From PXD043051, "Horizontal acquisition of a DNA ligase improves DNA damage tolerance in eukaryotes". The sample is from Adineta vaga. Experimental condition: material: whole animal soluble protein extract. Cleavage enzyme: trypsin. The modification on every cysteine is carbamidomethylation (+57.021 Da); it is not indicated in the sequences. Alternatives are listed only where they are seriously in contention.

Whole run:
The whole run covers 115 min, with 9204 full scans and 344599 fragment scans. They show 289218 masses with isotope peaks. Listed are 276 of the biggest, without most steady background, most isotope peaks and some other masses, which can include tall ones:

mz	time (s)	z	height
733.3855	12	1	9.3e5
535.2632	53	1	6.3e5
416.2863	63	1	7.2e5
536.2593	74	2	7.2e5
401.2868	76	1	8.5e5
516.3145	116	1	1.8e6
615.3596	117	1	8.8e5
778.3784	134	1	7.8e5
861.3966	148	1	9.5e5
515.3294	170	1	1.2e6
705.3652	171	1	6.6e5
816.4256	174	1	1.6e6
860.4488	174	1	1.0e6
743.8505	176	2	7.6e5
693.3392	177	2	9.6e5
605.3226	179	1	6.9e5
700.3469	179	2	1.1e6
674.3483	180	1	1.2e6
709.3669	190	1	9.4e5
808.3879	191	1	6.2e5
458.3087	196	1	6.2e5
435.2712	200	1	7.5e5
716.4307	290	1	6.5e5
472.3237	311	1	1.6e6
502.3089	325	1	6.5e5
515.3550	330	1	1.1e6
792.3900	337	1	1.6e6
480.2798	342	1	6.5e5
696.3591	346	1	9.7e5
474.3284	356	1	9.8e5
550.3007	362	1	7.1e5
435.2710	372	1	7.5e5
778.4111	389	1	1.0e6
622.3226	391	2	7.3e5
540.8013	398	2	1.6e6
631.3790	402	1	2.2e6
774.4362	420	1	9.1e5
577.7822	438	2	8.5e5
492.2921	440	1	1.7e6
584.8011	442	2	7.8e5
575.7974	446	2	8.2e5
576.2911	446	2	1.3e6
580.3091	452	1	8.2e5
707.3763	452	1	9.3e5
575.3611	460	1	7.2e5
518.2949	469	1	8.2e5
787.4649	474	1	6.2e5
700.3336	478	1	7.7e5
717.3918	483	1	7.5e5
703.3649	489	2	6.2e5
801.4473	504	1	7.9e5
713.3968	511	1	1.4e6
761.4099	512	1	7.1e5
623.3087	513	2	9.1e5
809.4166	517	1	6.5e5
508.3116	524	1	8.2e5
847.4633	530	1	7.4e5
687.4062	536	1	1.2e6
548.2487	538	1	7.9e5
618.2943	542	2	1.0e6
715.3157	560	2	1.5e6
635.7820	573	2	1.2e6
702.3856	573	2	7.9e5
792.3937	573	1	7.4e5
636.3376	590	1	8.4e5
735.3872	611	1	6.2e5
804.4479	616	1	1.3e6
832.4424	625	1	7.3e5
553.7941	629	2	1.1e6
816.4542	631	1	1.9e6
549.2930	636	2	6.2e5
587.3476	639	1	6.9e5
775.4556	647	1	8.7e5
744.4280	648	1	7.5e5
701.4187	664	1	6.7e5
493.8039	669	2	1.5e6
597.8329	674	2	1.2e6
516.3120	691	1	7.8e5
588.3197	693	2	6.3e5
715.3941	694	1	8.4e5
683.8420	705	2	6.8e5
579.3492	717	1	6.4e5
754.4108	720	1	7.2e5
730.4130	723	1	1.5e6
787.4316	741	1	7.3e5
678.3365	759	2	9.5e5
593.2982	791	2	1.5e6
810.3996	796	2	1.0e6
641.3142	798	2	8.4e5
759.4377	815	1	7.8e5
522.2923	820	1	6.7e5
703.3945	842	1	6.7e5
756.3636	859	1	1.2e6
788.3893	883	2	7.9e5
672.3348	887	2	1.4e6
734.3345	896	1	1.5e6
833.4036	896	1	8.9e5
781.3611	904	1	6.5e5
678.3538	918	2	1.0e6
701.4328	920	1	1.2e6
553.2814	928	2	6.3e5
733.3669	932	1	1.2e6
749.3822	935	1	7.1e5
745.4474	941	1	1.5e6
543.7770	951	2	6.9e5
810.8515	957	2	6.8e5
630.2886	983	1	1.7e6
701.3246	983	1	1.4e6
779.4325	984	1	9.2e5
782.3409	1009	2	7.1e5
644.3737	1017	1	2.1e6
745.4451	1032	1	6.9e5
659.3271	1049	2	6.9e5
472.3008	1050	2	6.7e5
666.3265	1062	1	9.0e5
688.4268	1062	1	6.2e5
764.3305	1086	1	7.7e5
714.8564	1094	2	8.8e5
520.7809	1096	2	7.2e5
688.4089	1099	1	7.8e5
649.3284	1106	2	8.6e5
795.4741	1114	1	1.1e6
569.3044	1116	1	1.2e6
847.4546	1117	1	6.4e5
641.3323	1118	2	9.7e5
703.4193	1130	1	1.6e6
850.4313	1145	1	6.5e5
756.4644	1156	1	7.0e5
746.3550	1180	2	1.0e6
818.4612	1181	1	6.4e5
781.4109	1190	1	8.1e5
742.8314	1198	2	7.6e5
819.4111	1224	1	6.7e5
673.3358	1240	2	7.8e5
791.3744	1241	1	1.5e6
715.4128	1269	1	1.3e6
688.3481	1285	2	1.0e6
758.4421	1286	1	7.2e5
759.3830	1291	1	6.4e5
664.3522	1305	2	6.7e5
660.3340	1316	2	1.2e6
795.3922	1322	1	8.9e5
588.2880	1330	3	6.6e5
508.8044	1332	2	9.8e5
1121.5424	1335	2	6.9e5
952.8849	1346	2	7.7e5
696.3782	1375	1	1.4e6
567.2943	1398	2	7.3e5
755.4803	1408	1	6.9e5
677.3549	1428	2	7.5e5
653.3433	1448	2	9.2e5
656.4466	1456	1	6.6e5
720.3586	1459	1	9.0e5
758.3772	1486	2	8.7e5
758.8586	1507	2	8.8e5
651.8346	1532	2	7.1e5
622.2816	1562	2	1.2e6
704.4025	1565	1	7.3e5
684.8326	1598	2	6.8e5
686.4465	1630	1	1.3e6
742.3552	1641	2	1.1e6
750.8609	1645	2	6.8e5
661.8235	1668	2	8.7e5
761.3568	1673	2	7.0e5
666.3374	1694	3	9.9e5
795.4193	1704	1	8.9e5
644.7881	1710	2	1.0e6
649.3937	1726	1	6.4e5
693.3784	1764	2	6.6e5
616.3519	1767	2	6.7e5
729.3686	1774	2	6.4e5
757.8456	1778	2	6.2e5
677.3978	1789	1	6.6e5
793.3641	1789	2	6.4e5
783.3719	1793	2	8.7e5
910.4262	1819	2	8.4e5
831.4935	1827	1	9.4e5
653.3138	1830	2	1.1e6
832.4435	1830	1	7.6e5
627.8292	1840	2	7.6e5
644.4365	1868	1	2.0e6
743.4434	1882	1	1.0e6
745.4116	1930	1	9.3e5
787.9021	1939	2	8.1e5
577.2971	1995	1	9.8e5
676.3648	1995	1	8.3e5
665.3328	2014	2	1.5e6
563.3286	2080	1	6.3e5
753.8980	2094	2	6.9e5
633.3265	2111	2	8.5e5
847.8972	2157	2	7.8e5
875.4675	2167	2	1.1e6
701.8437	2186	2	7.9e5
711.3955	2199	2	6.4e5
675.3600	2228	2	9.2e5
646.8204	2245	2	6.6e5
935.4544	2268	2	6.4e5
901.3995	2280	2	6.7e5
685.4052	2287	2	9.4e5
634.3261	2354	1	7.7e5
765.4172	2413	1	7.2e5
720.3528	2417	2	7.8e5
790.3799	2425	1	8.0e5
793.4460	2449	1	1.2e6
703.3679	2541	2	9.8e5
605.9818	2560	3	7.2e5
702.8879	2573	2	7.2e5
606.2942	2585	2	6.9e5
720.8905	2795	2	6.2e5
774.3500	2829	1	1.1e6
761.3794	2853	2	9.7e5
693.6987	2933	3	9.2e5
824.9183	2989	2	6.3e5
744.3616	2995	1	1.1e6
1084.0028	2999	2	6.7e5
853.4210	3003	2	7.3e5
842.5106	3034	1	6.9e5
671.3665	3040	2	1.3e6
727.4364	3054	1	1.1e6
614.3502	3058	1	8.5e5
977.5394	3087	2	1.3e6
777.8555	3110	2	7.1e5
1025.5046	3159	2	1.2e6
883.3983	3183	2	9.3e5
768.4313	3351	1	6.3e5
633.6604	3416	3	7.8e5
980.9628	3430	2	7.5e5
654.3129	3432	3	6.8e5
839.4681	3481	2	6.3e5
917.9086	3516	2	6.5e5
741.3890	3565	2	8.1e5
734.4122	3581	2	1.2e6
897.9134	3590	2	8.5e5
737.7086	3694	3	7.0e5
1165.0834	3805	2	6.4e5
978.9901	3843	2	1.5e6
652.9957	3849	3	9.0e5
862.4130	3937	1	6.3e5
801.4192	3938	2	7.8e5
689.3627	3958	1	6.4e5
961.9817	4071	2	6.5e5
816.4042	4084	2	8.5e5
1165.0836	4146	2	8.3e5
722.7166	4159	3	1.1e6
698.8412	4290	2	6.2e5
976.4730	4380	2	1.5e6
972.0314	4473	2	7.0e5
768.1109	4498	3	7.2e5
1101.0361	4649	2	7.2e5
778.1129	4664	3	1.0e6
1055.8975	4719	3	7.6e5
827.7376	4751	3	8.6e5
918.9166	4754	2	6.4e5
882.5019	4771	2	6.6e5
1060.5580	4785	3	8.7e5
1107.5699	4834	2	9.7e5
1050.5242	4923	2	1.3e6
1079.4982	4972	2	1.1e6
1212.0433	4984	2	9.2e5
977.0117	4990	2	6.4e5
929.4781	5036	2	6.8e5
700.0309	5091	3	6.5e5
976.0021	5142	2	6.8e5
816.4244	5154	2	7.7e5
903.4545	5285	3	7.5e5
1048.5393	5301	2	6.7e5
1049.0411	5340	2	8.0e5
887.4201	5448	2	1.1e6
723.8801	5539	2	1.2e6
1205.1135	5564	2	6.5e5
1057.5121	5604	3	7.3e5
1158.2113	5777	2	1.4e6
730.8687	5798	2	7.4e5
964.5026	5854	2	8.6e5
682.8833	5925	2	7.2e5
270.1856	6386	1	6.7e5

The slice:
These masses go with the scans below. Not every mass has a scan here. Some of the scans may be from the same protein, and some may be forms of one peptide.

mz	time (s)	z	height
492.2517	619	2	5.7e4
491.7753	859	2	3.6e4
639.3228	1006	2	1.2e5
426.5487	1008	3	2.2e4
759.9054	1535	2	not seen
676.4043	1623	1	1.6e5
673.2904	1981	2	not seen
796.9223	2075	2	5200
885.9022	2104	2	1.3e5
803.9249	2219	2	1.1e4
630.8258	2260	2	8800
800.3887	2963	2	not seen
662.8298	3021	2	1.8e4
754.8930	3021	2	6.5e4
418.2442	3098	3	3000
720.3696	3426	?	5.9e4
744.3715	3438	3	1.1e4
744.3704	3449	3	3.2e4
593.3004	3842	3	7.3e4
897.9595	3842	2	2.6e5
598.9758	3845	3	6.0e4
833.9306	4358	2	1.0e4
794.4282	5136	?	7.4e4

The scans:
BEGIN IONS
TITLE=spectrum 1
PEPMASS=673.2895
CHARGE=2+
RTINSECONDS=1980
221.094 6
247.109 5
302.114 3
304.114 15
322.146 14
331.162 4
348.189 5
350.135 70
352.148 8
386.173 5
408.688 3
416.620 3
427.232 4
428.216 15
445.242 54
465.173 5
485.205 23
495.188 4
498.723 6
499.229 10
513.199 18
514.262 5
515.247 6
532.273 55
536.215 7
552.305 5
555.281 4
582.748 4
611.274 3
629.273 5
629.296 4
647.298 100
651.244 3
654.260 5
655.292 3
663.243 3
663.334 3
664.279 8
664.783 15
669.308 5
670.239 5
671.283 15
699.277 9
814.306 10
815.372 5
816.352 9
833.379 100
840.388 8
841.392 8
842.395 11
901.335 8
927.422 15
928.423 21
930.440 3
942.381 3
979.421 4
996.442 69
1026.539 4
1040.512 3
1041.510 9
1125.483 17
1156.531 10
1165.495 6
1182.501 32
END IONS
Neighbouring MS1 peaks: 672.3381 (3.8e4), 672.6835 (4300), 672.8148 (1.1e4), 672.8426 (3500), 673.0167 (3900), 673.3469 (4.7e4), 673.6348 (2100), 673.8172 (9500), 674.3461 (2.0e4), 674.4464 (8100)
Fragment assignments: y6 647.30, y7 833.38, b3 350.14, y8 996.44, y5 532.27, y4 445.24, y10 1182.50, a4 485.21, b4 513.20, y9 1125.48, p-NH3++ 664.78, y4-NH3 428.22, a5 671.28, b6 814.31, b5 699.28, y7-NH3 816.35, b7 901.34, p-H2O++ 664.28, int(GEYW) 536.22, b2 221.09, y8++ 498.72, y5-NH3 515.25, y7-H2O 815.37, int(YWD) 465.17, y3 348.19, y5-H2O 514.26, y3-NH3 331.16, b4-H2O 495.19, y4-H2O 427.23, y6-H2O 629.30, y8-NH3 979.42, y10-H2O++ 582.75, int(WD) 302.11
Top hit: YGEYWDSPSNK
Match confidence: 0.99
Source protein: General stress protein FMN-binding split barrel domain-containing protein (XAT740_LOCUS49236, A0A816BPU6, Adineta ricciae)
Probably co-isolated: TSDLSCQYELK (2+, m/z 672.31): b3 304.11, y4 552.31, y6 840.39, y7 927.42, y8 1040.51

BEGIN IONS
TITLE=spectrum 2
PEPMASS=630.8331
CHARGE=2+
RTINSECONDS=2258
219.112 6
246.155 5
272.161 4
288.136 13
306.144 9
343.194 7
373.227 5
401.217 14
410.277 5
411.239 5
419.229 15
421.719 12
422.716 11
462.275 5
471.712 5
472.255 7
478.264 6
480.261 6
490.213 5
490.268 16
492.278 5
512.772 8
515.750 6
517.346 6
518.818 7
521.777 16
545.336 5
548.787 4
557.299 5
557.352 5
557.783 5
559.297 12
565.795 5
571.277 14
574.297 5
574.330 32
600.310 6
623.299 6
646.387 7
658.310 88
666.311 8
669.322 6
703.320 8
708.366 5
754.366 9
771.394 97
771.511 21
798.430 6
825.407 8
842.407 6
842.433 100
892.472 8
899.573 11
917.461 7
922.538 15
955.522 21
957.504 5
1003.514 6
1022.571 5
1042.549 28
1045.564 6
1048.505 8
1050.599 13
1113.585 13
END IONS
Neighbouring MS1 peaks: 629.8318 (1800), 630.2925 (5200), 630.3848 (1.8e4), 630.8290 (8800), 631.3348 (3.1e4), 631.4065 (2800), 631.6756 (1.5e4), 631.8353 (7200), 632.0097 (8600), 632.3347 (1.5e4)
Fragment assignments: y7 842.43, y6 771.39, y5 658.31, y9 1042.55, y8 955.52, y9++ 521.78, b5 490.27, b4 419.23, y4 571.28, b4-H2O 401.22, y10 1113.59, b3-H2O 288.14, y7++ 421.72, y6-NH3 754.37, b3 306.14, y7-NH3 825.41, y9-H2O++ 512.77, b5-H2O 472.26, b2 219.11, y8++ 478.26, a5 462.28, y10++ 557.30, int(ASL) 272.16, y10-NH3++ 548.79
Top hit: FASLALSCVHR
Match confidence: 0.99
Source protein: DUF2891 domain-containing protein (EDS130_LOCUS20420, A0A815ZUL4, Adineta ricciae)

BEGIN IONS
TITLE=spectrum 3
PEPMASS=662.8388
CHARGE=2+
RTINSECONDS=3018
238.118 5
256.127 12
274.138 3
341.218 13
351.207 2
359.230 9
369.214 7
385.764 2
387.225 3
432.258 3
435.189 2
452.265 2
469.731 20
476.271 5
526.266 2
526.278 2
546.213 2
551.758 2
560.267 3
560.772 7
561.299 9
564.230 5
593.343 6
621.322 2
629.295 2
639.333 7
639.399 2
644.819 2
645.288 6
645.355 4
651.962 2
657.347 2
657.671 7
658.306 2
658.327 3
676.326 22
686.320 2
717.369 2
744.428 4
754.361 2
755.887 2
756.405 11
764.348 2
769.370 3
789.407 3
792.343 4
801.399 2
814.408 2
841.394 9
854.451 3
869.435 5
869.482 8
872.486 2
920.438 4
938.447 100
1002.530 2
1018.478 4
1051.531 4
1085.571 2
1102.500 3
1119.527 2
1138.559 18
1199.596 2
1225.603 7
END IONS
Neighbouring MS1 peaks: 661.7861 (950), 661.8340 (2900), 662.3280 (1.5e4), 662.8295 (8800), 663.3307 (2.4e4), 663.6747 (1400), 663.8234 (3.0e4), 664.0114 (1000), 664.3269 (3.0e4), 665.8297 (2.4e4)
Fragment assignments: y8 938.45, y8++ 469.73, y10 1138.56, b3-H2O 256.13, a4 359.23, y7 841.39, y10-H2O++ 560.77, y11 1225.60, b4-H2O 369.21, y5 639.33, y4 476.27, int(PSDYT) 564.23, y9 1051.53, y8-H2O 920.44, b3 274.14, b4 387.23, y5-H2O 621.32, y6 754.36, y9++ 526.27
Top hit: VSSLPSDYTVEK
Match confidence: 0.99
Source protein: DHHA2 domain-containing protein (EDS130_LOCUS10714, A0A814AWD5, Adineta ricciae)

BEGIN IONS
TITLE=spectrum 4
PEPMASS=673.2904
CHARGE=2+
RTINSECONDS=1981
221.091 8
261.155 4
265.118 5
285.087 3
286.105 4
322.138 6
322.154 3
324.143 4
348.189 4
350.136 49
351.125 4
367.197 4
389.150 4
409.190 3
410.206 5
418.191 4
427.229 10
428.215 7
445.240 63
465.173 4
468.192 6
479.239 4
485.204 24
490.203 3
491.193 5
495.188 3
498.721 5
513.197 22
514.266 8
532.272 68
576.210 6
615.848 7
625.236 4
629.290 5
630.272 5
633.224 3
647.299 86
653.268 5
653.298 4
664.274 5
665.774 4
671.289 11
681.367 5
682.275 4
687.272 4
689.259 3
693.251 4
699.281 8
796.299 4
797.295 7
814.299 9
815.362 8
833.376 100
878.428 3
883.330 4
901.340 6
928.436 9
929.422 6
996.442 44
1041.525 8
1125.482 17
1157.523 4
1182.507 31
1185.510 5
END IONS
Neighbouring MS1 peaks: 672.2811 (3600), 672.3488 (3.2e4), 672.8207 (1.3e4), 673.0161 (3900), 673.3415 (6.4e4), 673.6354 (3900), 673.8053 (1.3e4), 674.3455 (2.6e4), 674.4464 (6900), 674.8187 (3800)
Same precursor as scan 1 and at about the same time. The peaks in common include that scan's y4, y5, y6, y7, y8, y8++, y9 and y10.
Fragment assignments: y7 833.38, y6 647.30, y5 532.27, y4 445.24, b3 350.14, y8 996.44, y10 1182.51, a4 485.20, b4 513.20, y9 1125.48, y4-H2O 427.23, b6 814.30, y7-H2O 815.36, y5-H2O 514.27, b5 699.28, b2 221.09, y4-NH3 428.22, a3 322.14, b7 901.34, y6-NH3 630.27, y8++ 498.72, p-H2O++ 664.27, y6-H2O 629.29, int(YWD) 465.17, y3 348.19, y2 261.16, b7-H2O 883.33, b6-H2O 796.30, b4-H2O 495.19, y8-NH3++ 490.20
Top hit: YGEYWDSPSNK
Match confidence: 0.99
Source protein: General stress protein FMN-binding split barrel domain-containing protein (XAT740_LOCUS49236, A0A816BPU6, Adineta ricciae)

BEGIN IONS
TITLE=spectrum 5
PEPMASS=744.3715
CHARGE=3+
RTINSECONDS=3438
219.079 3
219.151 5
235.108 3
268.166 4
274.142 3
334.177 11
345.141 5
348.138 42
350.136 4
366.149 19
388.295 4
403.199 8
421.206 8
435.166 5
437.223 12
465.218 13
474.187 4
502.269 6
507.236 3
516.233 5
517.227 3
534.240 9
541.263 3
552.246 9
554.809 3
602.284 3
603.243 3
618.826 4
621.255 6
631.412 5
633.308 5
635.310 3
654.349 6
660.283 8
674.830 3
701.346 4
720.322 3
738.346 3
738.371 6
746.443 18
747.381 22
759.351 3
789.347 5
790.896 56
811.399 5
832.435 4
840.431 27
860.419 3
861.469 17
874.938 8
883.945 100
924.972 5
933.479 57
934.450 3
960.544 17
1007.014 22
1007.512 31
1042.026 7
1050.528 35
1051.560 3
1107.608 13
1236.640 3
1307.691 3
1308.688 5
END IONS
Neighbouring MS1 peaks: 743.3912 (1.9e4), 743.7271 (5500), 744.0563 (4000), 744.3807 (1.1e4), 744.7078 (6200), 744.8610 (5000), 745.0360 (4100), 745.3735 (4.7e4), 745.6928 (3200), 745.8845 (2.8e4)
Fragment assignments: y16++ 883.95, y17++ 933.48, y14++ 790.90, b3-H2O 348.14, y19++ 1050.53, y18++ isotope 1007.51, y15++ 840.43, y13++ 747.38, y18++ 1007.01, b3 366.15, y8 960.54, b4 465.22, y9 1107.61, a4 437.22, b5 552.25, b5-H2O 534.24, y16-H2O++ 874.94, y19-NH3++ 1042.03, p-H2O+++ 738.37, y11++ 654.35, y17-NH3++ 924.97, y11 isotope 1308.69, b6-H2O 633.31, y10++ 618.83, y11 1307.69, b2 219.08, b7 738.35, y10 1236.64, int(SVS) 274.14, int(SF) 235.11
Top hit: MSFVSVSGEAEFIDDKT[Dehydrated]KMK
Match confidence: 0.40
Alternative assignments: MSFVSVSGEAEFID[Dehydrated]DKTKMK - 0.20; MSFVSVSGEAEFIDD[Dehydrated]KTKMK - 0.20; none of these - 0.20
The peaks do not settle the modification site.
Source protein: General stress protein FMN-binding split barrel domain-containing protein (XAT740_LOCUS49236, A0A816BPU6, Adineta ricciae)

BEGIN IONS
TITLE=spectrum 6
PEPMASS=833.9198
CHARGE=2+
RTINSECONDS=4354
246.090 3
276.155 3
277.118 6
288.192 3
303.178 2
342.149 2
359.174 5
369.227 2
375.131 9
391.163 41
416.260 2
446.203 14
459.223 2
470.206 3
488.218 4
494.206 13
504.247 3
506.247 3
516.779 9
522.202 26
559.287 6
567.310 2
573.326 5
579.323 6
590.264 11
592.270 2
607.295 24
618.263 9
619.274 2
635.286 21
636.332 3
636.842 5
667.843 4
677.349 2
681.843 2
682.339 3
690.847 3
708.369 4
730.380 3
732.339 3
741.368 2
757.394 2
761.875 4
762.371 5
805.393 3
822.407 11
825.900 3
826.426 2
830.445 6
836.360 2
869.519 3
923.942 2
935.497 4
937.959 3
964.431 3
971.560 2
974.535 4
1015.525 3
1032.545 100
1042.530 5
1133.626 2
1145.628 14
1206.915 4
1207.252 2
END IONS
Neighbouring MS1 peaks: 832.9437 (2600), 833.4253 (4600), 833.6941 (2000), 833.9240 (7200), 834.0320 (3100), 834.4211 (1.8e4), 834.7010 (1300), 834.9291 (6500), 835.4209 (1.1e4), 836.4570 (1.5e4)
Fragment assignments: y8 1032.55, b3 391.16, b4 522.20, a5 607.30, b5 635.29, y9 1145.63, a4 494.21, y6 822.41, b5-NH3 618.26, int(ENM) 375.13, y8++ 516.78, y4 579.32, b2 277.12, int(NML) 359.17, y9++ 573.33, int(ENML) 488.22, y7 935.50, y5 708.37, b6 732.34, y8-NH3 1015.53, y6-NH3 805.39, int(NM) 246.09, int(PINEYI) 730.38, y2 303.18, y3 416.26
Top hit: FENMLPINEYIQR
Match confidence: 0.99
Source protein: DHHA2 domain-containing protein (EDS130_LOCUS10714, A0A814AWD5, Adineta ricciae)

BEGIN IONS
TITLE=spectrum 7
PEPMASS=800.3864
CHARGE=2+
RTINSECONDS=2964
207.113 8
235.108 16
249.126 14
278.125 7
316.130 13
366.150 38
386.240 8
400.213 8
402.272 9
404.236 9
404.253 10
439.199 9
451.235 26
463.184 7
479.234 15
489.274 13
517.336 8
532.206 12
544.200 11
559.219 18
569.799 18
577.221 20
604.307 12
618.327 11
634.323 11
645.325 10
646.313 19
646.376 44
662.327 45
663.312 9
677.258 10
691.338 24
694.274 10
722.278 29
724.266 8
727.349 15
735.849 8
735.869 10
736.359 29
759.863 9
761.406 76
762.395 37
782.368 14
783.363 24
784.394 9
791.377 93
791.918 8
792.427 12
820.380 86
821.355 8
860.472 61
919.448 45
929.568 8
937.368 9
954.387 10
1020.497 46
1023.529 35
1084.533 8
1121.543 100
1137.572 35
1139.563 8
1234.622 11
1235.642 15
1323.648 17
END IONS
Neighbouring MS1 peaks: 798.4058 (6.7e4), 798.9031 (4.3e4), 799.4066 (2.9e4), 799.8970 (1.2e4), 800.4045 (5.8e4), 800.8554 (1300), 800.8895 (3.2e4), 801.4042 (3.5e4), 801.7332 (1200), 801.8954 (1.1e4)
Fragment assignments: y10 1121.54, p-H2O++ 791.38, y7 820.38, y9 1020.50, y8 919.45, b3 366.15, b7-H2O 762.40, a4 451.24, y6 691.34, b2 235.11, b4 479.23, y4 489.27, y5 604.31, y11 1234.62, b6-H2O 663.31, a2 207.11
Top hit: YAMITTVESDNSLR
Match confidence: 0.99
Source protein: General stress protein FMN-binding split barrel domain-containing protein (XAT740_LOCUS49236, A0A816BPU6, Adineta ricciae)

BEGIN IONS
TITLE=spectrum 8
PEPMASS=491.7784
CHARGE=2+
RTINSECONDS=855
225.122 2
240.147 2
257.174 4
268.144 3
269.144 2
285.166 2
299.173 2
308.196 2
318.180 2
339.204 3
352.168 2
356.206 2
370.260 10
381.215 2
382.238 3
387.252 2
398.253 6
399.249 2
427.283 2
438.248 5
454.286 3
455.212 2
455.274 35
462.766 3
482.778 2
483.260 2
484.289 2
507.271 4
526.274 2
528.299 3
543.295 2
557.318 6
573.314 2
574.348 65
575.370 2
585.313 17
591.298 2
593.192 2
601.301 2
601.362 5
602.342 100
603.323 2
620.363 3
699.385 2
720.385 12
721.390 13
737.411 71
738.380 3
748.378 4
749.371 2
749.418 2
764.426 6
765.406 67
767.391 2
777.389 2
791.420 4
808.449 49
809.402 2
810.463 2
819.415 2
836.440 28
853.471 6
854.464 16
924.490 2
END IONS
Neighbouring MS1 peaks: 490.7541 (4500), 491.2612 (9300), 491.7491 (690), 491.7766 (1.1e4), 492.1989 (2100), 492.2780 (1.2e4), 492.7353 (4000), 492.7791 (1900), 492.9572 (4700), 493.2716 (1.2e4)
Fragment assignments: b5 602.34, a6 737.41, b6 765.41, a5 574.35, a7 808.45, b4 455.27, b7 836.44, a3 370.26, b3 398.25, b4-NH3 438.25, a2 257.17, b6-NH3 748.38, b2-NH3 268.14, int(LGF) 318.18, b2 285.17, b7-NH3 819.42, p-NH3++ 483.26, int(QLG) 299.17, y3 381.22
Top hit: RQLGFYAK
Match confidence: 0.98
Source protein: DHHA2 domain-containing protein (EDS130_LOCUS10714, A0A814AWD5, Adineta ricciae)

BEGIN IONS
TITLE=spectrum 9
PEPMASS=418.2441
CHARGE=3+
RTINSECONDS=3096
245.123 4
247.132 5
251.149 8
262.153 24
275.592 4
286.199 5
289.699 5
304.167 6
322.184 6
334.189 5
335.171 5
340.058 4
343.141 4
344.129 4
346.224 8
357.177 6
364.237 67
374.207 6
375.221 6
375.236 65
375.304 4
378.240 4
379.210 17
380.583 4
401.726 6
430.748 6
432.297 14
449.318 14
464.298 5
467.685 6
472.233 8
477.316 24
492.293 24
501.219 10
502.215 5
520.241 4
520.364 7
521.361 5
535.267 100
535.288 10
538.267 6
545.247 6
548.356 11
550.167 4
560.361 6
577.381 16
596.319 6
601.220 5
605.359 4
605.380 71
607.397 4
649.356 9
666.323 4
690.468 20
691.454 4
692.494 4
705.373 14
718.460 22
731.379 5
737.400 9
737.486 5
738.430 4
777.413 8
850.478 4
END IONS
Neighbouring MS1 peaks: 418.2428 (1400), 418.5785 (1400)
Fragment assignments: y4 535.27, b6 605.38, b3 364.24, y3 375.24, y2 262.15, b4 477.32, b7 718.46, a7 690.47, int(HLAG) 379.21, a6 577.38, y6 705.37, b5 548.36, b3-H2O 346.22, int(IH) 251.15, a5 520.36, b8-H2O++ 430.75, y2-NH3 245.12
Top hit: LIHLAGLCLSR
Match confidence: 0.99
Source protein: DUF2891 domain-containing protein (EDS130_LOCUS20420, A0A815ZUL4, Adineta ricciae)

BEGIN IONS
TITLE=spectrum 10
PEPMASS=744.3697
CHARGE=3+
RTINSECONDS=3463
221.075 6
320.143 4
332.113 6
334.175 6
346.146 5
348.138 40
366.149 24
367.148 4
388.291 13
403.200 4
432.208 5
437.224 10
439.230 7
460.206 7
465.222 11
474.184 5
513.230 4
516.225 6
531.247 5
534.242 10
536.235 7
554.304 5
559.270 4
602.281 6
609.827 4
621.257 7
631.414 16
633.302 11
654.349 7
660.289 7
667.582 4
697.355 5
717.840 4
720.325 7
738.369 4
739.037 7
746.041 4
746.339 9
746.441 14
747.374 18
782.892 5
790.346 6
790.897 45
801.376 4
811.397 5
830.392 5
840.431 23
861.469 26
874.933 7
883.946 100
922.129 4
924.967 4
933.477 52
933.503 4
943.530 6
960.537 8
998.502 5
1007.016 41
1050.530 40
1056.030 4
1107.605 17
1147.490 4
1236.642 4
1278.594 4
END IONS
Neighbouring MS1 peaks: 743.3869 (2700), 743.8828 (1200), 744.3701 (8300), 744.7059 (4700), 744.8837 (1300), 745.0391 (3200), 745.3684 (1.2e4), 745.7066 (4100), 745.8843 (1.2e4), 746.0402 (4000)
Fragment assignments: -
Top hit: unknown

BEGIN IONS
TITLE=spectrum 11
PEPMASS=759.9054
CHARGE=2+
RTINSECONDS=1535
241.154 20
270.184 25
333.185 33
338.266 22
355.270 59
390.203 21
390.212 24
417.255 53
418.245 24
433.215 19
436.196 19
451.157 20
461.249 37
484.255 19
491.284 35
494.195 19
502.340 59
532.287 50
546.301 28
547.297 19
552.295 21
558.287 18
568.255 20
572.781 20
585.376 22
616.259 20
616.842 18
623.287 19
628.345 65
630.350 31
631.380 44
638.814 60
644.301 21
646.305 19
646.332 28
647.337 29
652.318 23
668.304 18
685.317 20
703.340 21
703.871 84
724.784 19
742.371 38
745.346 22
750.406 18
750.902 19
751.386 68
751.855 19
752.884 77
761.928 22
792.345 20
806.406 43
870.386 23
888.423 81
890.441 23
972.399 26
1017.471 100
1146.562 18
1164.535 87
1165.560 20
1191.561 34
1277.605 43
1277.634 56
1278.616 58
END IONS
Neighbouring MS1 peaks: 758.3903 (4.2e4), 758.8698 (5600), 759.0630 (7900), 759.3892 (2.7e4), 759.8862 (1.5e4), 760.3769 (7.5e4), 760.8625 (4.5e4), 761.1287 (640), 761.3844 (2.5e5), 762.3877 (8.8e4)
Fragment assignments: y9 1017.47, y10 1164.54, y8 888.42, p-NH3++ 751.39, b3 355.27, b4 502.34, y11 1277.63, y5 532.29, b5 631.38, y7-H2O 742.37, y4 461.25, y3 333.19, y6 646.33, int(LFE) 390.20, p-H2O++ 750.90, y8-NH3++ 436.20
Top hit: LKLFEQNNAQASR
Match confidence: 0.99
Source protein: DHHA2 domain-containing protein (EDS130_LOCUS10714, A0A814AWD5, Adineta ricciae)

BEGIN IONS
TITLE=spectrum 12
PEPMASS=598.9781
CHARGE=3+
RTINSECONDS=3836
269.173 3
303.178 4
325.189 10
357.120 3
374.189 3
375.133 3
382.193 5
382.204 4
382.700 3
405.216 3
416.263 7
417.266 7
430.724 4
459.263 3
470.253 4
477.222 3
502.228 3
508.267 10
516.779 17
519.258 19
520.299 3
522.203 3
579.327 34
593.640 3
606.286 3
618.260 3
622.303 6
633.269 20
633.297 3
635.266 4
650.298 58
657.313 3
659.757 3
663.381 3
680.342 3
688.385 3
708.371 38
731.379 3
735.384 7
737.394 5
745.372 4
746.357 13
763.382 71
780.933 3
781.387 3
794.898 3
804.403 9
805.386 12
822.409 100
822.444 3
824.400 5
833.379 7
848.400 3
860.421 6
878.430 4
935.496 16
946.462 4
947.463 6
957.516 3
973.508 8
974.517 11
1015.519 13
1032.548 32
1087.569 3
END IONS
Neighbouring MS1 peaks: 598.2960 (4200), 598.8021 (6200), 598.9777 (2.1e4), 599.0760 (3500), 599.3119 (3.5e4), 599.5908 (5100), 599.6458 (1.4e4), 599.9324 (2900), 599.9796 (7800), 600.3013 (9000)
Compared with scan 6, this peptide measures about 128.09 Da heavier. Recurring here: scan 6's y2, y3, y4, y5, y6, y7, y8 and y8++. Shifted by that mass: that scan's b2 to 405.22 (b3 here), b3 to 519.26 (b4 here), b4 to 650.30 (b5 here), b5 to 763.38 (b6 here), b6 to 860.42 (b7 here).
Fragment assignments: y6 822.41, b6 763.38, b5 650.30, y5 708.37, y4 579.33, y8 1032.55, b5-NH3 633.27, b4 519.26, y8++ 516.78, y7 935.50, y8-NH3 1015.52, b6-NH3 746.36, y6-NH3 805.39, int(PIN) 325.19, y8-NH3++ 508.27, y6-H2O 804.40, b8 973.51, a6 735.38, y3 416.26, a5 622.30, b7 860.42, b6++ 382.19, b6-H2O 745.37, y2 303.18, b7++ 430.72, b3 405.22, int(ENM) 375.13, b9 1087.57, int(FENM) 522.20, int(ENM-H2O) 357.12, b4-NH3 502.23
Top hit: KFENMLPINEYIQR
Match confidence: 0.99
Source protein: DHHA2 domain-containing protein (EDS130_LOCUS10714, A0A814AWD5, Adineta ricciae)

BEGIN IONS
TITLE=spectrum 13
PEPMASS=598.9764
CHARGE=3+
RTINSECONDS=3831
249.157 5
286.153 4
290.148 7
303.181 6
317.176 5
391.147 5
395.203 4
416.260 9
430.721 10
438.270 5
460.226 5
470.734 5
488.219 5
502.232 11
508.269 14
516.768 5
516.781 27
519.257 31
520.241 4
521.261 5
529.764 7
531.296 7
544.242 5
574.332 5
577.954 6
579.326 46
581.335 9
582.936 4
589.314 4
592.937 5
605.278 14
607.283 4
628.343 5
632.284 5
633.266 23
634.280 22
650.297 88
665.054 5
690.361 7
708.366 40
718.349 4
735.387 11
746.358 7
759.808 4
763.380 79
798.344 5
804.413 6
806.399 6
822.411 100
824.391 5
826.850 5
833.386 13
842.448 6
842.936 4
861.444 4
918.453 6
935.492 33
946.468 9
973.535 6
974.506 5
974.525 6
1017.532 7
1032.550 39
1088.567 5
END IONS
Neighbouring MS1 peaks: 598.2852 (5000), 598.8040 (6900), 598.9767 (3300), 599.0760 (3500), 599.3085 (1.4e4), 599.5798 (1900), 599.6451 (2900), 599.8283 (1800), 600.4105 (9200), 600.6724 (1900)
The same precursor as scan 12 and at about the same time. Shared peaks include scan 12's y2, y3, y4, y5, y6, y7, y8 and y8++.
Fragment assignments: y6 822.41, b5 650.30, b6 763.38, y4 579.33, y5 708.37, y8 1032.55, y7 935.49, b4 519.26, y8++ 516.78, b5-NH3 633.27, y8-NH3++ 508.27, b4-NH3 502.23, a6 735.39, b7++ 430.72, y3 416.26, b6-NH3 746.36, y5-H2O 690.36, y2 303.18, y6-H2O 804.41, int(LPIN) 438.27, int(ENML) 488.22, b5-H2O 632.28, int(INEY) 520.24, y2-NH3 286.15
Top hit: KFENMLPINEYIQR
Match confidence: 0.99
Source protein: DHHA2 domain-containing protein (EDS130_LOCUS10714, A0A814AWD5, Adineta ricciae)

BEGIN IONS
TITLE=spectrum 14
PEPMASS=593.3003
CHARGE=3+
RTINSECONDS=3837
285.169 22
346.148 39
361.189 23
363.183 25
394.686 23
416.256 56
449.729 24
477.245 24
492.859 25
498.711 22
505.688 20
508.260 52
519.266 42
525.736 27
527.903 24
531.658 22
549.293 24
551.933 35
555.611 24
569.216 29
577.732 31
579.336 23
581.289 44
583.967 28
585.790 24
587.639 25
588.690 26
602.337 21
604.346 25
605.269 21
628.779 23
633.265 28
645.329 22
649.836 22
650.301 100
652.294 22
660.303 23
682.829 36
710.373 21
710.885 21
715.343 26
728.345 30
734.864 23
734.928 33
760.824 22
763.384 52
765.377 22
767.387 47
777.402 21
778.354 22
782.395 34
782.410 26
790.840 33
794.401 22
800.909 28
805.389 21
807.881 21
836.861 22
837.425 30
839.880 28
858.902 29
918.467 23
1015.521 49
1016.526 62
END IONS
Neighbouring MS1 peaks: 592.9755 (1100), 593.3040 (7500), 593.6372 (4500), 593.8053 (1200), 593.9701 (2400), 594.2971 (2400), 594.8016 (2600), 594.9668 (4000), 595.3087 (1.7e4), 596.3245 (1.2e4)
Compared with scan 13, this peptide measures about 17.03 Da lighter. The peaks in common include scan 13's b4, b5, b6, y3 and y4. Moved by the same mass, divided by the ion's charge: that scan's y6 to 805.39, y7 to 918.47, y8 to 1015.52, y8++ to 508.26.
Fragment assignments: b5 650.30, y8 isotope 1016.53, y3 416.26, y8++ 508.26, b6 763.38, y8 1015.52, b4 519.27, b5-NH3 633.27, y6-NH3++ 394.69, y4 579.34, y7 918.47, y2-H2O 285.17, y6 805.39
Top hit: KFENMLPIN[Ammonia-loss]EYIQR
Match confidence: 0.70
Alternative assignments: none of these - 0.30
Source protein: DHHA2 domain-containing protein (EDS130_LOCUS10714, A0A814AWD5, Adineta ricciae), if the peptide is right

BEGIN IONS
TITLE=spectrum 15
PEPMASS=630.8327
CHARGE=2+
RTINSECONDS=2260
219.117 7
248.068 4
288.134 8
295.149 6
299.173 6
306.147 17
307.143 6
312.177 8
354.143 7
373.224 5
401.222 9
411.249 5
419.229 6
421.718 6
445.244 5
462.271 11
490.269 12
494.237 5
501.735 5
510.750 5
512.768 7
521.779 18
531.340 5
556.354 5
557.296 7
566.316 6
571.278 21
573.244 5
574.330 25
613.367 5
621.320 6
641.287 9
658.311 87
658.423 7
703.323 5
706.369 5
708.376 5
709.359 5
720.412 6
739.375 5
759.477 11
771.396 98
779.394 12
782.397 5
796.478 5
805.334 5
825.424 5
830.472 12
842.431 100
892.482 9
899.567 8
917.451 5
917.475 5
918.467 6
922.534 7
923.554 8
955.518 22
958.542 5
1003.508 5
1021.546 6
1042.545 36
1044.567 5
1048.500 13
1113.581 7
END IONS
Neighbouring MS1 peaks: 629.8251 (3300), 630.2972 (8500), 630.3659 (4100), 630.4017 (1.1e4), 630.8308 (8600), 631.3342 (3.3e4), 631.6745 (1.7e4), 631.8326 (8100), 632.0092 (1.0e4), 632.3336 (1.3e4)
Same precursor as scan 2 and at about the same time. The peaks in common include scan 2's y6, y7, y7++, y8, y9, y9++, y10 and y10++.
Fragment assignments: y7 842.43, y6 771.40, y5 658.31, y9 1042.55, y8 955.52, y4 571.28, y9++ 521.78, b3 306.15, b5 490.27, a5 462.27, b4-H2O 401.22, y5-NH3 641.29, b3-H2O 288.13, y2 312.18, y10++ 557.30, y9-H2O++ 512.77, y10 1113.58, y2-NH3 295.15, b4 419.23, y7++ 421.72, y3 411.25, int(SC) 248.07
Top hit: FASLALSCVHR
Match confidence: 0.99
Source protein: DUF2891 domain-containing protein (EDS130_LOCUS20420, A0A815ZUL4, Adineta ricciae)

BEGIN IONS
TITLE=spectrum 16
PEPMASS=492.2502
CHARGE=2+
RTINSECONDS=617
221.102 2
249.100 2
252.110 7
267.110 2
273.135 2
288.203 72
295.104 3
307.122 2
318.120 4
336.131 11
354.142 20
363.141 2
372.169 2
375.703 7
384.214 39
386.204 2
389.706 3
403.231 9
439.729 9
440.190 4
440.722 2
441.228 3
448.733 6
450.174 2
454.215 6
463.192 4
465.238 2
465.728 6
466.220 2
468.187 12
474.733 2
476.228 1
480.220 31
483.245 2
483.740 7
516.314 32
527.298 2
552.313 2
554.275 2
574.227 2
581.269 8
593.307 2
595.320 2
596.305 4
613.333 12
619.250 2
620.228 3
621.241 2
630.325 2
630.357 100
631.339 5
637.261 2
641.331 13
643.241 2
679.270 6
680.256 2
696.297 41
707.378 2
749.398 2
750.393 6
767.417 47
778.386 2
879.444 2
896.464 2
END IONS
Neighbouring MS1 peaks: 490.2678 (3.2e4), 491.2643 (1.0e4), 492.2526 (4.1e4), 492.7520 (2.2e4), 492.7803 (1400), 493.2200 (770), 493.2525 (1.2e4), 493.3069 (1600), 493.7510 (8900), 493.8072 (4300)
Fragment assignments: y5 630.36, y2 288.20, y6 767.42, b6 696.30, y6++ 384.21, y4 516.31, int(HNLD) 480.22, b3 354.14, b4 468.19, y5-NH3 613.33, b3-H2O 336.13, y3 403.23, y7-H2O++ 439.73, b5 581.27, y6-NH3++ 375.70, p-NH3++ 483.74, int(HN) 252.11, b6-NH3 679.27, y6-NH3 750.39, y7++ 448.73, a4 440.19, int(EH-H2O) 249.10, y3-NH3 386.20, p-H2O++ 483.25, y7 896.46, b4-H2O 450.17, int(EH) 267.11
Top hit: SEHNLDLR
Match confidence: 0.95
Source protein: DHHA2 domain-containing protein (EDS130_LOCUS10714, A0A814AWD5, Adineta ricciae)

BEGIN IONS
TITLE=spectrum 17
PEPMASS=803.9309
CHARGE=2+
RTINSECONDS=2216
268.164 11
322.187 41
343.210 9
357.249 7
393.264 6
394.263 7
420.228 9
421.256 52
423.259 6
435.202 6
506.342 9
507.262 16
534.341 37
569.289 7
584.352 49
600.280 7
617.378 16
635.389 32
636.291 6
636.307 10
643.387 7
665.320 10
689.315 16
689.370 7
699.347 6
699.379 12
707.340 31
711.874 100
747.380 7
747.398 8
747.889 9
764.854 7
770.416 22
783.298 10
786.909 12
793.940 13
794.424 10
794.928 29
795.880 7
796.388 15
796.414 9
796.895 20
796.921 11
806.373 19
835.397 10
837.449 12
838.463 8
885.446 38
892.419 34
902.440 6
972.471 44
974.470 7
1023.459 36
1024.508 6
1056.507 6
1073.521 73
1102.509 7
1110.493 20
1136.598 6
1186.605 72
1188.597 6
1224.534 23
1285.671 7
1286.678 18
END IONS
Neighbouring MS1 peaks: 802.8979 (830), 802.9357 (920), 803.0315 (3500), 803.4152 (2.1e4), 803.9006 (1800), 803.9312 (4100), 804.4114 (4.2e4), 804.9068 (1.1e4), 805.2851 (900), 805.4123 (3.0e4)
Fragment assignments: y13++ 711.87, y10 1073.52, y11 1186.61, b4 421.26, y5 584.35, y9 972.47, b3 322.19, y8 885.45, b5 534.34, b6 635.39, p-H2O++ 794.93, y7 770.42, b6-H2O 617.38, y6 699.38, b8 837.45, y3 343.21, a5 506.34, y12 1285.67, a4 393.26, b11 1136.60
Top hit: IAHVLTSDADIQGPR[Methyl]
Match confidence: 0.85
Alternative assignments: none of these - 0.15
Source protein: DUF2891 domain-containing protein (EDS130_LOCUS20420, A0A815ZUL4, Adineta ricciae)

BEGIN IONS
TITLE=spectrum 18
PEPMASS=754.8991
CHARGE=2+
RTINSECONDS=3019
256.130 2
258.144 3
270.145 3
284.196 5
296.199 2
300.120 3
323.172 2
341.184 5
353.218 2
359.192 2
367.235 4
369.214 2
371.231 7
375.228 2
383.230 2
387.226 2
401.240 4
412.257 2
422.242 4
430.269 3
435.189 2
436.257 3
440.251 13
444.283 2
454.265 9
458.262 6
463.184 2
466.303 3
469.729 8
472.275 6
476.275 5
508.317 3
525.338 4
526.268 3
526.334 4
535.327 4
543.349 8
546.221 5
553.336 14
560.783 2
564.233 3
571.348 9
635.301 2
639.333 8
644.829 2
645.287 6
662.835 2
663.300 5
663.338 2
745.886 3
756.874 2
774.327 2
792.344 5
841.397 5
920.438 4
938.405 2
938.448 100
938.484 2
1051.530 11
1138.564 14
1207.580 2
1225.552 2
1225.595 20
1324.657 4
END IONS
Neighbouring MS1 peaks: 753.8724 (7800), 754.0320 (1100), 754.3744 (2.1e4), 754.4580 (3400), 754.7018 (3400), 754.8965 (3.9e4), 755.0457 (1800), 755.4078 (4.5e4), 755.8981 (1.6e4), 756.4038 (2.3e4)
Against scan 3, the neutral mass is about 184.12 Da heavier. The two peak together, so the shorter may have broken off the longer in the ion source. Recurring here: that scan's y5, y7, y8, y8++, y9, y9++, y10 and y11. Moved by the same mass: scan 3's b3 to 458.26 (b5 here), b4 to 571.35 (b6 here).
Fragment assignments: y8 938.45, y11 1225.60, b6-H2O 553.34, y10 1138.56, b5-H2O 440.25, y9 1051.53, b6 571.35, y8++ 469.73, a6 543.35, y5 639.33, b4 371.23, b5 458.26, int(PSDYTV) 663.30, y4 476.28, b3 284.20, y7 841.40, y8-H2O 920.44, y12 1324.66, p-H2O++ 745.89, int(PSDYT) 564.23, a5 430.27, y9++ 526.27, y2-H2O 258.14, int(PSD) 300.12, y12++ isotope 663.34, y3 375.23, int(PSDY) 463.18, y11-H2O 1207.58, y12++ 662.84, b4-H2O 353.22, int(VSSL) 387.23, y10-H2O++ 560.78
Top hit: LAVSSLPSDYTVEK
Match confidence: 0.99
Source protein: DHHA2 domain-containing protein (EDS130_LOCUS10714, A0A814AWD5, Adineta ricciae)

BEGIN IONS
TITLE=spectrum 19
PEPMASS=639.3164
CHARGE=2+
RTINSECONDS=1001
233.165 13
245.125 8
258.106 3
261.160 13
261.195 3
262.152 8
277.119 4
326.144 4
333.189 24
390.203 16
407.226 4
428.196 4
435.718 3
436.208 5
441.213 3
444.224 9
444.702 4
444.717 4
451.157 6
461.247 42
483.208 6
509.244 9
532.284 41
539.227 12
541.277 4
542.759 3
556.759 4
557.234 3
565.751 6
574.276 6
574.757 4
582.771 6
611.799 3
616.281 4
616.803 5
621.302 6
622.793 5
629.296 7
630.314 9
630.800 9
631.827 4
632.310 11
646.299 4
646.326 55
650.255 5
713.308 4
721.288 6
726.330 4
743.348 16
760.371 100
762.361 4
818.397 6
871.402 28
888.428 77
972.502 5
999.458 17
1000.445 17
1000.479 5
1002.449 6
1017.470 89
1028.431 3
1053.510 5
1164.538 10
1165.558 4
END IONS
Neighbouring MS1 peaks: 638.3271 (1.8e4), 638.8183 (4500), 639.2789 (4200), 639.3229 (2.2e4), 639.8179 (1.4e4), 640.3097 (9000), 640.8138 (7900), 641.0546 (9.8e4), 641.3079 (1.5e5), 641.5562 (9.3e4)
Compared with scan 11, this peptide measures about 241.18 Da lighter. Shared peaks include scan 11's y3, y4, y5, y6, y8, y9 and y10. Shifted by that mass: that scan's b4 to 261.16 (b2 here), b5 to 390.20 (b3 here).
Fragment assignments: y7 760.37, y9 1017.47, y8 888.43, y6 646.33, y4 461.25, y5 532.28, y8-NH3 871.40, y3 333.19, b9-NH3 999.46, y9-NH3 1000.45, y7-NH3 743.35, b3 390.20, a2 233.17, b2 261.16, b5 632.31, y10 1164.54, p-H2O++ 630.31, p-NH3++ 630.80, y9++ 509.24, y4-NH3 444.22, y2 262.15, y2-NH3 245.13, y6-NH3 629.30, y10++ 582.77, y8-NH3++ 436.21, y8++ 444.72, int(FE) 277.12, y8-H2O++ 435.72, int(EQ) 258.11
Top hit: LFEQNNAQASR
Match confidence: 0.99
Source protein: DHHA2 domain-containing protein (EDS130_LOCUS10714, A0A814AWD5, Adineta ricciae)

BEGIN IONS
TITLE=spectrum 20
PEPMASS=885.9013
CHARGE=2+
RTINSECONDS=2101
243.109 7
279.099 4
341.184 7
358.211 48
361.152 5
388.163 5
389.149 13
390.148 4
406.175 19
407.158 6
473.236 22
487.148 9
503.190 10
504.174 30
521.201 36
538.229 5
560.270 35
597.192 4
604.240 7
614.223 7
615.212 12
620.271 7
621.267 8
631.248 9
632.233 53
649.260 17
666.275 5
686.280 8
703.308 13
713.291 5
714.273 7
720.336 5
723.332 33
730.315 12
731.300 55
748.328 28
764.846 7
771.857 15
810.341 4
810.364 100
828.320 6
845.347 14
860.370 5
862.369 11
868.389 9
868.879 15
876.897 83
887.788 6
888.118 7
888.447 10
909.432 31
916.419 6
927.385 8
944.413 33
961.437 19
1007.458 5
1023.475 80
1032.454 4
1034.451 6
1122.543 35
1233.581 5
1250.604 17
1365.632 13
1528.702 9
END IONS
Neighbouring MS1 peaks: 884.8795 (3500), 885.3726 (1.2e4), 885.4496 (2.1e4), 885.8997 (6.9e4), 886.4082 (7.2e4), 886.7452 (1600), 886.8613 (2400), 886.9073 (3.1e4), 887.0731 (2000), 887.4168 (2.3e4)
Fragment assignments: y7 810.36, p-H2O++ 876.90, y9 1023.48, b6-NH3 731.30, b5-NH3 632.23, y3 358.21, b4 521.20, y10 1122.54, y5 560.27, b8-NH3 944.41, y6 723.33, y8 909.43, b4-NH3 504.17, b6 748.33, y4 473.24, b8 961.44, b3 406.18, b5 649.26, y11 1250.60, b7-NH3 845.35, y12 1365.63, b3-NH3 389.15, b6-H2O 730.32, b7 862.37, b4-H2O 503.19, y13 1528.70, b5-H2O 631.25, a5 621.27, b2 243.11, y13++ 764.85, y3-NH3 341.18, int(YDQ) 407.16, b3-H2O 388.16, y11-NH3 1233.58, a6 720.34, int(YD) 279.10
Top hit: QNYDQVNVSYSDPNK
Match confidence: 0.99
Source protein: a variant or close relative of General stress protein FMN-binding split barrel domain-containing protein (XAT740_LOCUS49236, A0A816BPU6, Adineta ricciae)

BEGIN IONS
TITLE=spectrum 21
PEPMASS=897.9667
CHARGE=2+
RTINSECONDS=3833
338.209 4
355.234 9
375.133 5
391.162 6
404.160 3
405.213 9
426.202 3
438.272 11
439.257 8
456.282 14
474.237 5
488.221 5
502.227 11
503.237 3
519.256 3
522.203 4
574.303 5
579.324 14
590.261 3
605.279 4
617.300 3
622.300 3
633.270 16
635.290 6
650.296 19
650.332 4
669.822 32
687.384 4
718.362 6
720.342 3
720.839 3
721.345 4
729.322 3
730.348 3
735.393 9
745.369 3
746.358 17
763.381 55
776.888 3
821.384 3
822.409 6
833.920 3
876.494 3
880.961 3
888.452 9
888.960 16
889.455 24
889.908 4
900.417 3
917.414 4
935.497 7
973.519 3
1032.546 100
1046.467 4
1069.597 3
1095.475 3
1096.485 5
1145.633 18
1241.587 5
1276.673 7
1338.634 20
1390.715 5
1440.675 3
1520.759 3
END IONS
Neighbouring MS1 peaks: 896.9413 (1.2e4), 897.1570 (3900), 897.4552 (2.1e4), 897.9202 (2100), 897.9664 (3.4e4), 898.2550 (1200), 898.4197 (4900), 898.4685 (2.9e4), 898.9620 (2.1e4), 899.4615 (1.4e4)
The same neutral mass as scan 12, in a different charge state and at about the same time. The peaks in common include scan 12's b4, b5, b6, b8, y4, y6, y7 and y8.
Fragment assignments: y8 1032.55, b6 763.38, p-NH3++ 889.46, b5 650.30, y9 1145.63, b6-NH3 746.36, b5-NH3 633.27, p-H2O++ 888.96, y4 579.32, b4-NH3 502.23, int(LPIN) 438.27, b3 405.21, y10 1276.67, y7 935.50, y6 822.41, int(FEN) 391.16, y11 1390.72, int(ENM) 375.13, int(ENML) 488.22, int(FENM) 522.20, y13++ 833.92, b6-H2O 745.37, b4 519.26, b8 973.52, a5 622.30
Top hit: KFENMLPINEYIQR
Match confidence: 0.99
Source protein: DHHA2 domain-containing protein (EDS130_LOCUS10714, A0A814AWD5, Adineta ricciae)

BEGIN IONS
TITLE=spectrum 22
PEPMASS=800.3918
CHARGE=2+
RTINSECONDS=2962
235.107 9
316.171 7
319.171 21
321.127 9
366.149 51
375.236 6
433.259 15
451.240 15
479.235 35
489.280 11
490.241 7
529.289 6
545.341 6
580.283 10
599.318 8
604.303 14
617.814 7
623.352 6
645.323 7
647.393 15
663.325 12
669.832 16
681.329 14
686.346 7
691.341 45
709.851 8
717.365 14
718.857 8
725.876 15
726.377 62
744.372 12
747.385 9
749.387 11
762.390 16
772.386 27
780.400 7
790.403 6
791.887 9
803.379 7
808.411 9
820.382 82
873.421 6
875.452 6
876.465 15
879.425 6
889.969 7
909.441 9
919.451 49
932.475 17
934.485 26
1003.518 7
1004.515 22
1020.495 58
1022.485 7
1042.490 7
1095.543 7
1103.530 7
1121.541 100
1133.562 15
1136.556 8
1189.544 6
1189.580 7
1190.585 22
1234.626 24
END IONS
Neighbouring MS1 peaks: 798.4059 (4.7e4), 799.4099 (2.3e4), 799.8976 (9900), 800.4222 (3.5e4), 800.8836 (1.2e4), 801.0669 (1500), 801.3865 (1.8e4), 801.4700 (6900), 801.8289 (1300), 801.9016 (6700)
The same precursor as scan 7 and at about the same time. Recurring here: that scan's y4, y5, y6, y7, y8, y9, y10 and y11.
Fragment assignments: y10 1121.54, y7 820.38, y9 1020.50, b3 366.15, y8 919.45, y6 691.34, b4 479.24, y11 1234.63, b7-H2O 762.39, a4 451.24, y5 604.30, b6 681.33, b6-H2O 663.33, y4 489.28, b5 580.28, p-NH3++ 791.89, b2 235.11, b8 909.44, y13-H2O++ 709.85, y13++ 718.86, y10-H2O 1103.53, int(AMI) 316.17, b7 780.40, y11++ 617.81, y3 375.24
Top hit: YAMITTVESDNSLR
Match confidence: 0.99
Source protein: General stress protein FMN-binding split barrel domain-containing protein (XAT740_LOCUS49236, A0A816BPU6, Adineta ricciae)

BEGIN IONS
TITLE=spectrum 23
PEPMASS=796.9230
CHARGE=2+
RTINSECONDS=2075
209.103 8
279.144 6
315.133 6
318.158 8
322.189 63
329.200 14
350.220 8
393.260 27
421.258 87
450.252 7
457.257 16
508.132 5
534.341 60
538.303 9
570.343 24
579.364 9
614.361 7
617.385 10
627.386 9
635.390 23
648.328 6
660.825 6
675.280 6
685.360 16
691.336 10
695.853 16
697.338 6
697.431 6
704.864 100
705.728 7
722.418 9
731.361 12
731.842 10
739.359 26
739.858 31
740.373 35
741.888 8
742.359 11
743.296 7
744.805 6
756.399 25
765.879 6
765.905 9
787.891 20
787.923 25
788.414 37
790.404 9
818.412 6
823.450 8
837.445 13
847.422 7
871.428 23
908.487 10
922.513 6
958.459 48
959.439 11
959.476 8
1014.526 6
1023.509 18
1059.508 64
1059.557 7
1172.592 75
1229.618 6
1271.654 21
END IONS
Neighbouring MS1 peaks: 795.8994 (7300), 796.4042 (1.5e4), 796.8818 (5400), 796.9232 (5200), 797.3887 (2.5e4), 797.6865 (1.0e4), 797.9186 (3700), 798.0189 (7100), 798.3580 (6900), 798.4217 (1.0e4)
Against scan 17, this peptide measures about 14.02 Da lighter. Shared peaks include scan 17's b3, b4, b5, b6 and b8. Shifted by that mass: that scan's y5 to 570.34, y6 to 685.36, y7 to 756.40, y8 to 871.43, y9 to 958.46.
Fragment assignments: y13++ 704.86, b4 421.26, y11 1172.59, y10 1059.51, b3 322.19, b5 534.34, y9 958.46, p-NH3++ 788.41, y14++ 740.37, a4 393.26, p-H2O++ 787.92, y7 756.40, y5 570.34, b6 635.39, y8 871.43, y12 1271.65, b10 1023.51, y6 685.36, y4 457.26, y13-H2O++ 695.85, b8 837.45, b6-H2O 617.39, b9 908.49, b7 722.42, int(HVL) 350.22, int(AH) 209.10
Top hit: IAHVLTSDADIQGPR
Match confidence: 0.99
Source protein: DUF2891 domain-containing protein (EDS130_LOCUS20420, A0A815ZUL4, Adineta ricciae)

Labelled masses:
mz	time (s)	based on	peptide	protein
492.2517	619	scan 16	SEHNLDLR	DHHA2 domain-containing protein (A0A814AWD5)
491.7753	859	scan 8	RQLGFYAK	DHHA2 domain-containing protein (A0A814AWD5)
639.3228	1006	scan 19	LFEQNNAQASR	DHHA2 domain-containing protein (A0A814AWD5)
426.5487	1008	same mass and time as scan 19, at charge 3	LFEQNNAQASR	DHHA2 domain-containing protein (A0A814AWD5)
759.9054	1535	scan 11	LKLFEQNNAQASR	DHHA2 domain-containing protein (A0A814AWD5)
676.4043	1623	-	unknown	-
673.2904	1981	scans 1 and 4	YGEYWDSPSNK	General stress protein FMN-binding split barrel domain-containing protein (A0A816BPU6)
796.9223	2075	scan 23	IAHVLTSDADIQGPR	DUF2891 domain-containing protein (A0A815ZUL4)
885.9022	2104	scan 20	QNYDQVNVSYSDPNK	a variant or close relative of General stress protein FMN-binding split barrel domain-containing protein (A0A816BPU6)
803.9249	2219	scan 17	IAHVLTSDADIQGPR[Methyl]	DUF2891 domain-containing protein (A0A815ZUL4)
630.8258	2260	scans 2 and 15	FASLALSCVHR	DUF2891 domain-containing protein (A0A815ZUL4)
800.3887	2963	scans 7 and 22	YAMITTVESDNSLR	General stress protein FMN-binding split barrel domain-containing protein (A0A816BPU6)
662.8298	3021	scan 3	VSSLPSDYTVEK	DHHA2 domain-containing protein (A0A814AWD5)
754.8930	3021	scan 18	LAVSSLPSDYTVEK	DHHA2 domain-containing protein (A0A814AWD5)
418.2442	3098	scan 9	LIHLAGLCLSR	DUF2891 domain-containing protein (A0A815ZUL4)
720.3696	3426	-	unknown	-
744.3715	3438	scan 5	MSFVSVSGEAEFIDDKT[Dehydrated]KMK (site uncertain)	General stress protein FMN-binding split barrel domain-containing protein (A0A816BPU6)
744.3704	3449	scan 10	unknown	-
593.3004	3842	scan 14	KFENMLPIN[Ammonia-loss]EYIQR (uncertain)	DHHA2 domain-containing protein (A0A814AWD5), if the peptide is right
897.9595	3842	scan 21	KFENMLPINEYIQR	DHHA2 domain-containing protein (A0A814AWD5)
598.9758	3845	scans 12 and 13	KFENMLPINEYIQR	DHHA2 domain-containing protein (A0A814AWD5)
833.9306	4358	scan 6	FENMLPINEYIQR	DHHA2 domain-containing protein (A0A814AWD5)
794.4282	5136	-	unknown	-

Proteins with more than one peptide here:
- Scans 1, 4, 5, 7, 20 and 22: 4 peptides of General stress protein FMN-binding split barrel domain-containing protein (XAT740_LOCUS49236, A0A816BPU6, Adineta ricciae) or of its close relatives.
- Scans 2, 9, 15, 17 and 23: 3 peptides of DUF2891 domain-containing protein (EDS130_LOCUS20420, A0A815ZUL4, Adineta ricciae). These scans cover residues 15-25, 31-45 and 288-298 of its 359 residues.
- Scans 3, 6, 8, 11, 12, 13, 16, 18, 19 and 21: 8 peptides of DHHA2 domain-containing protein (EDS130_LOCUS10714, A0A814AWD5, Adineta ricciae). These scans cover residues 253-266, 304-333 and 344-356 of its 376 residues. Scan 14 may belong here too.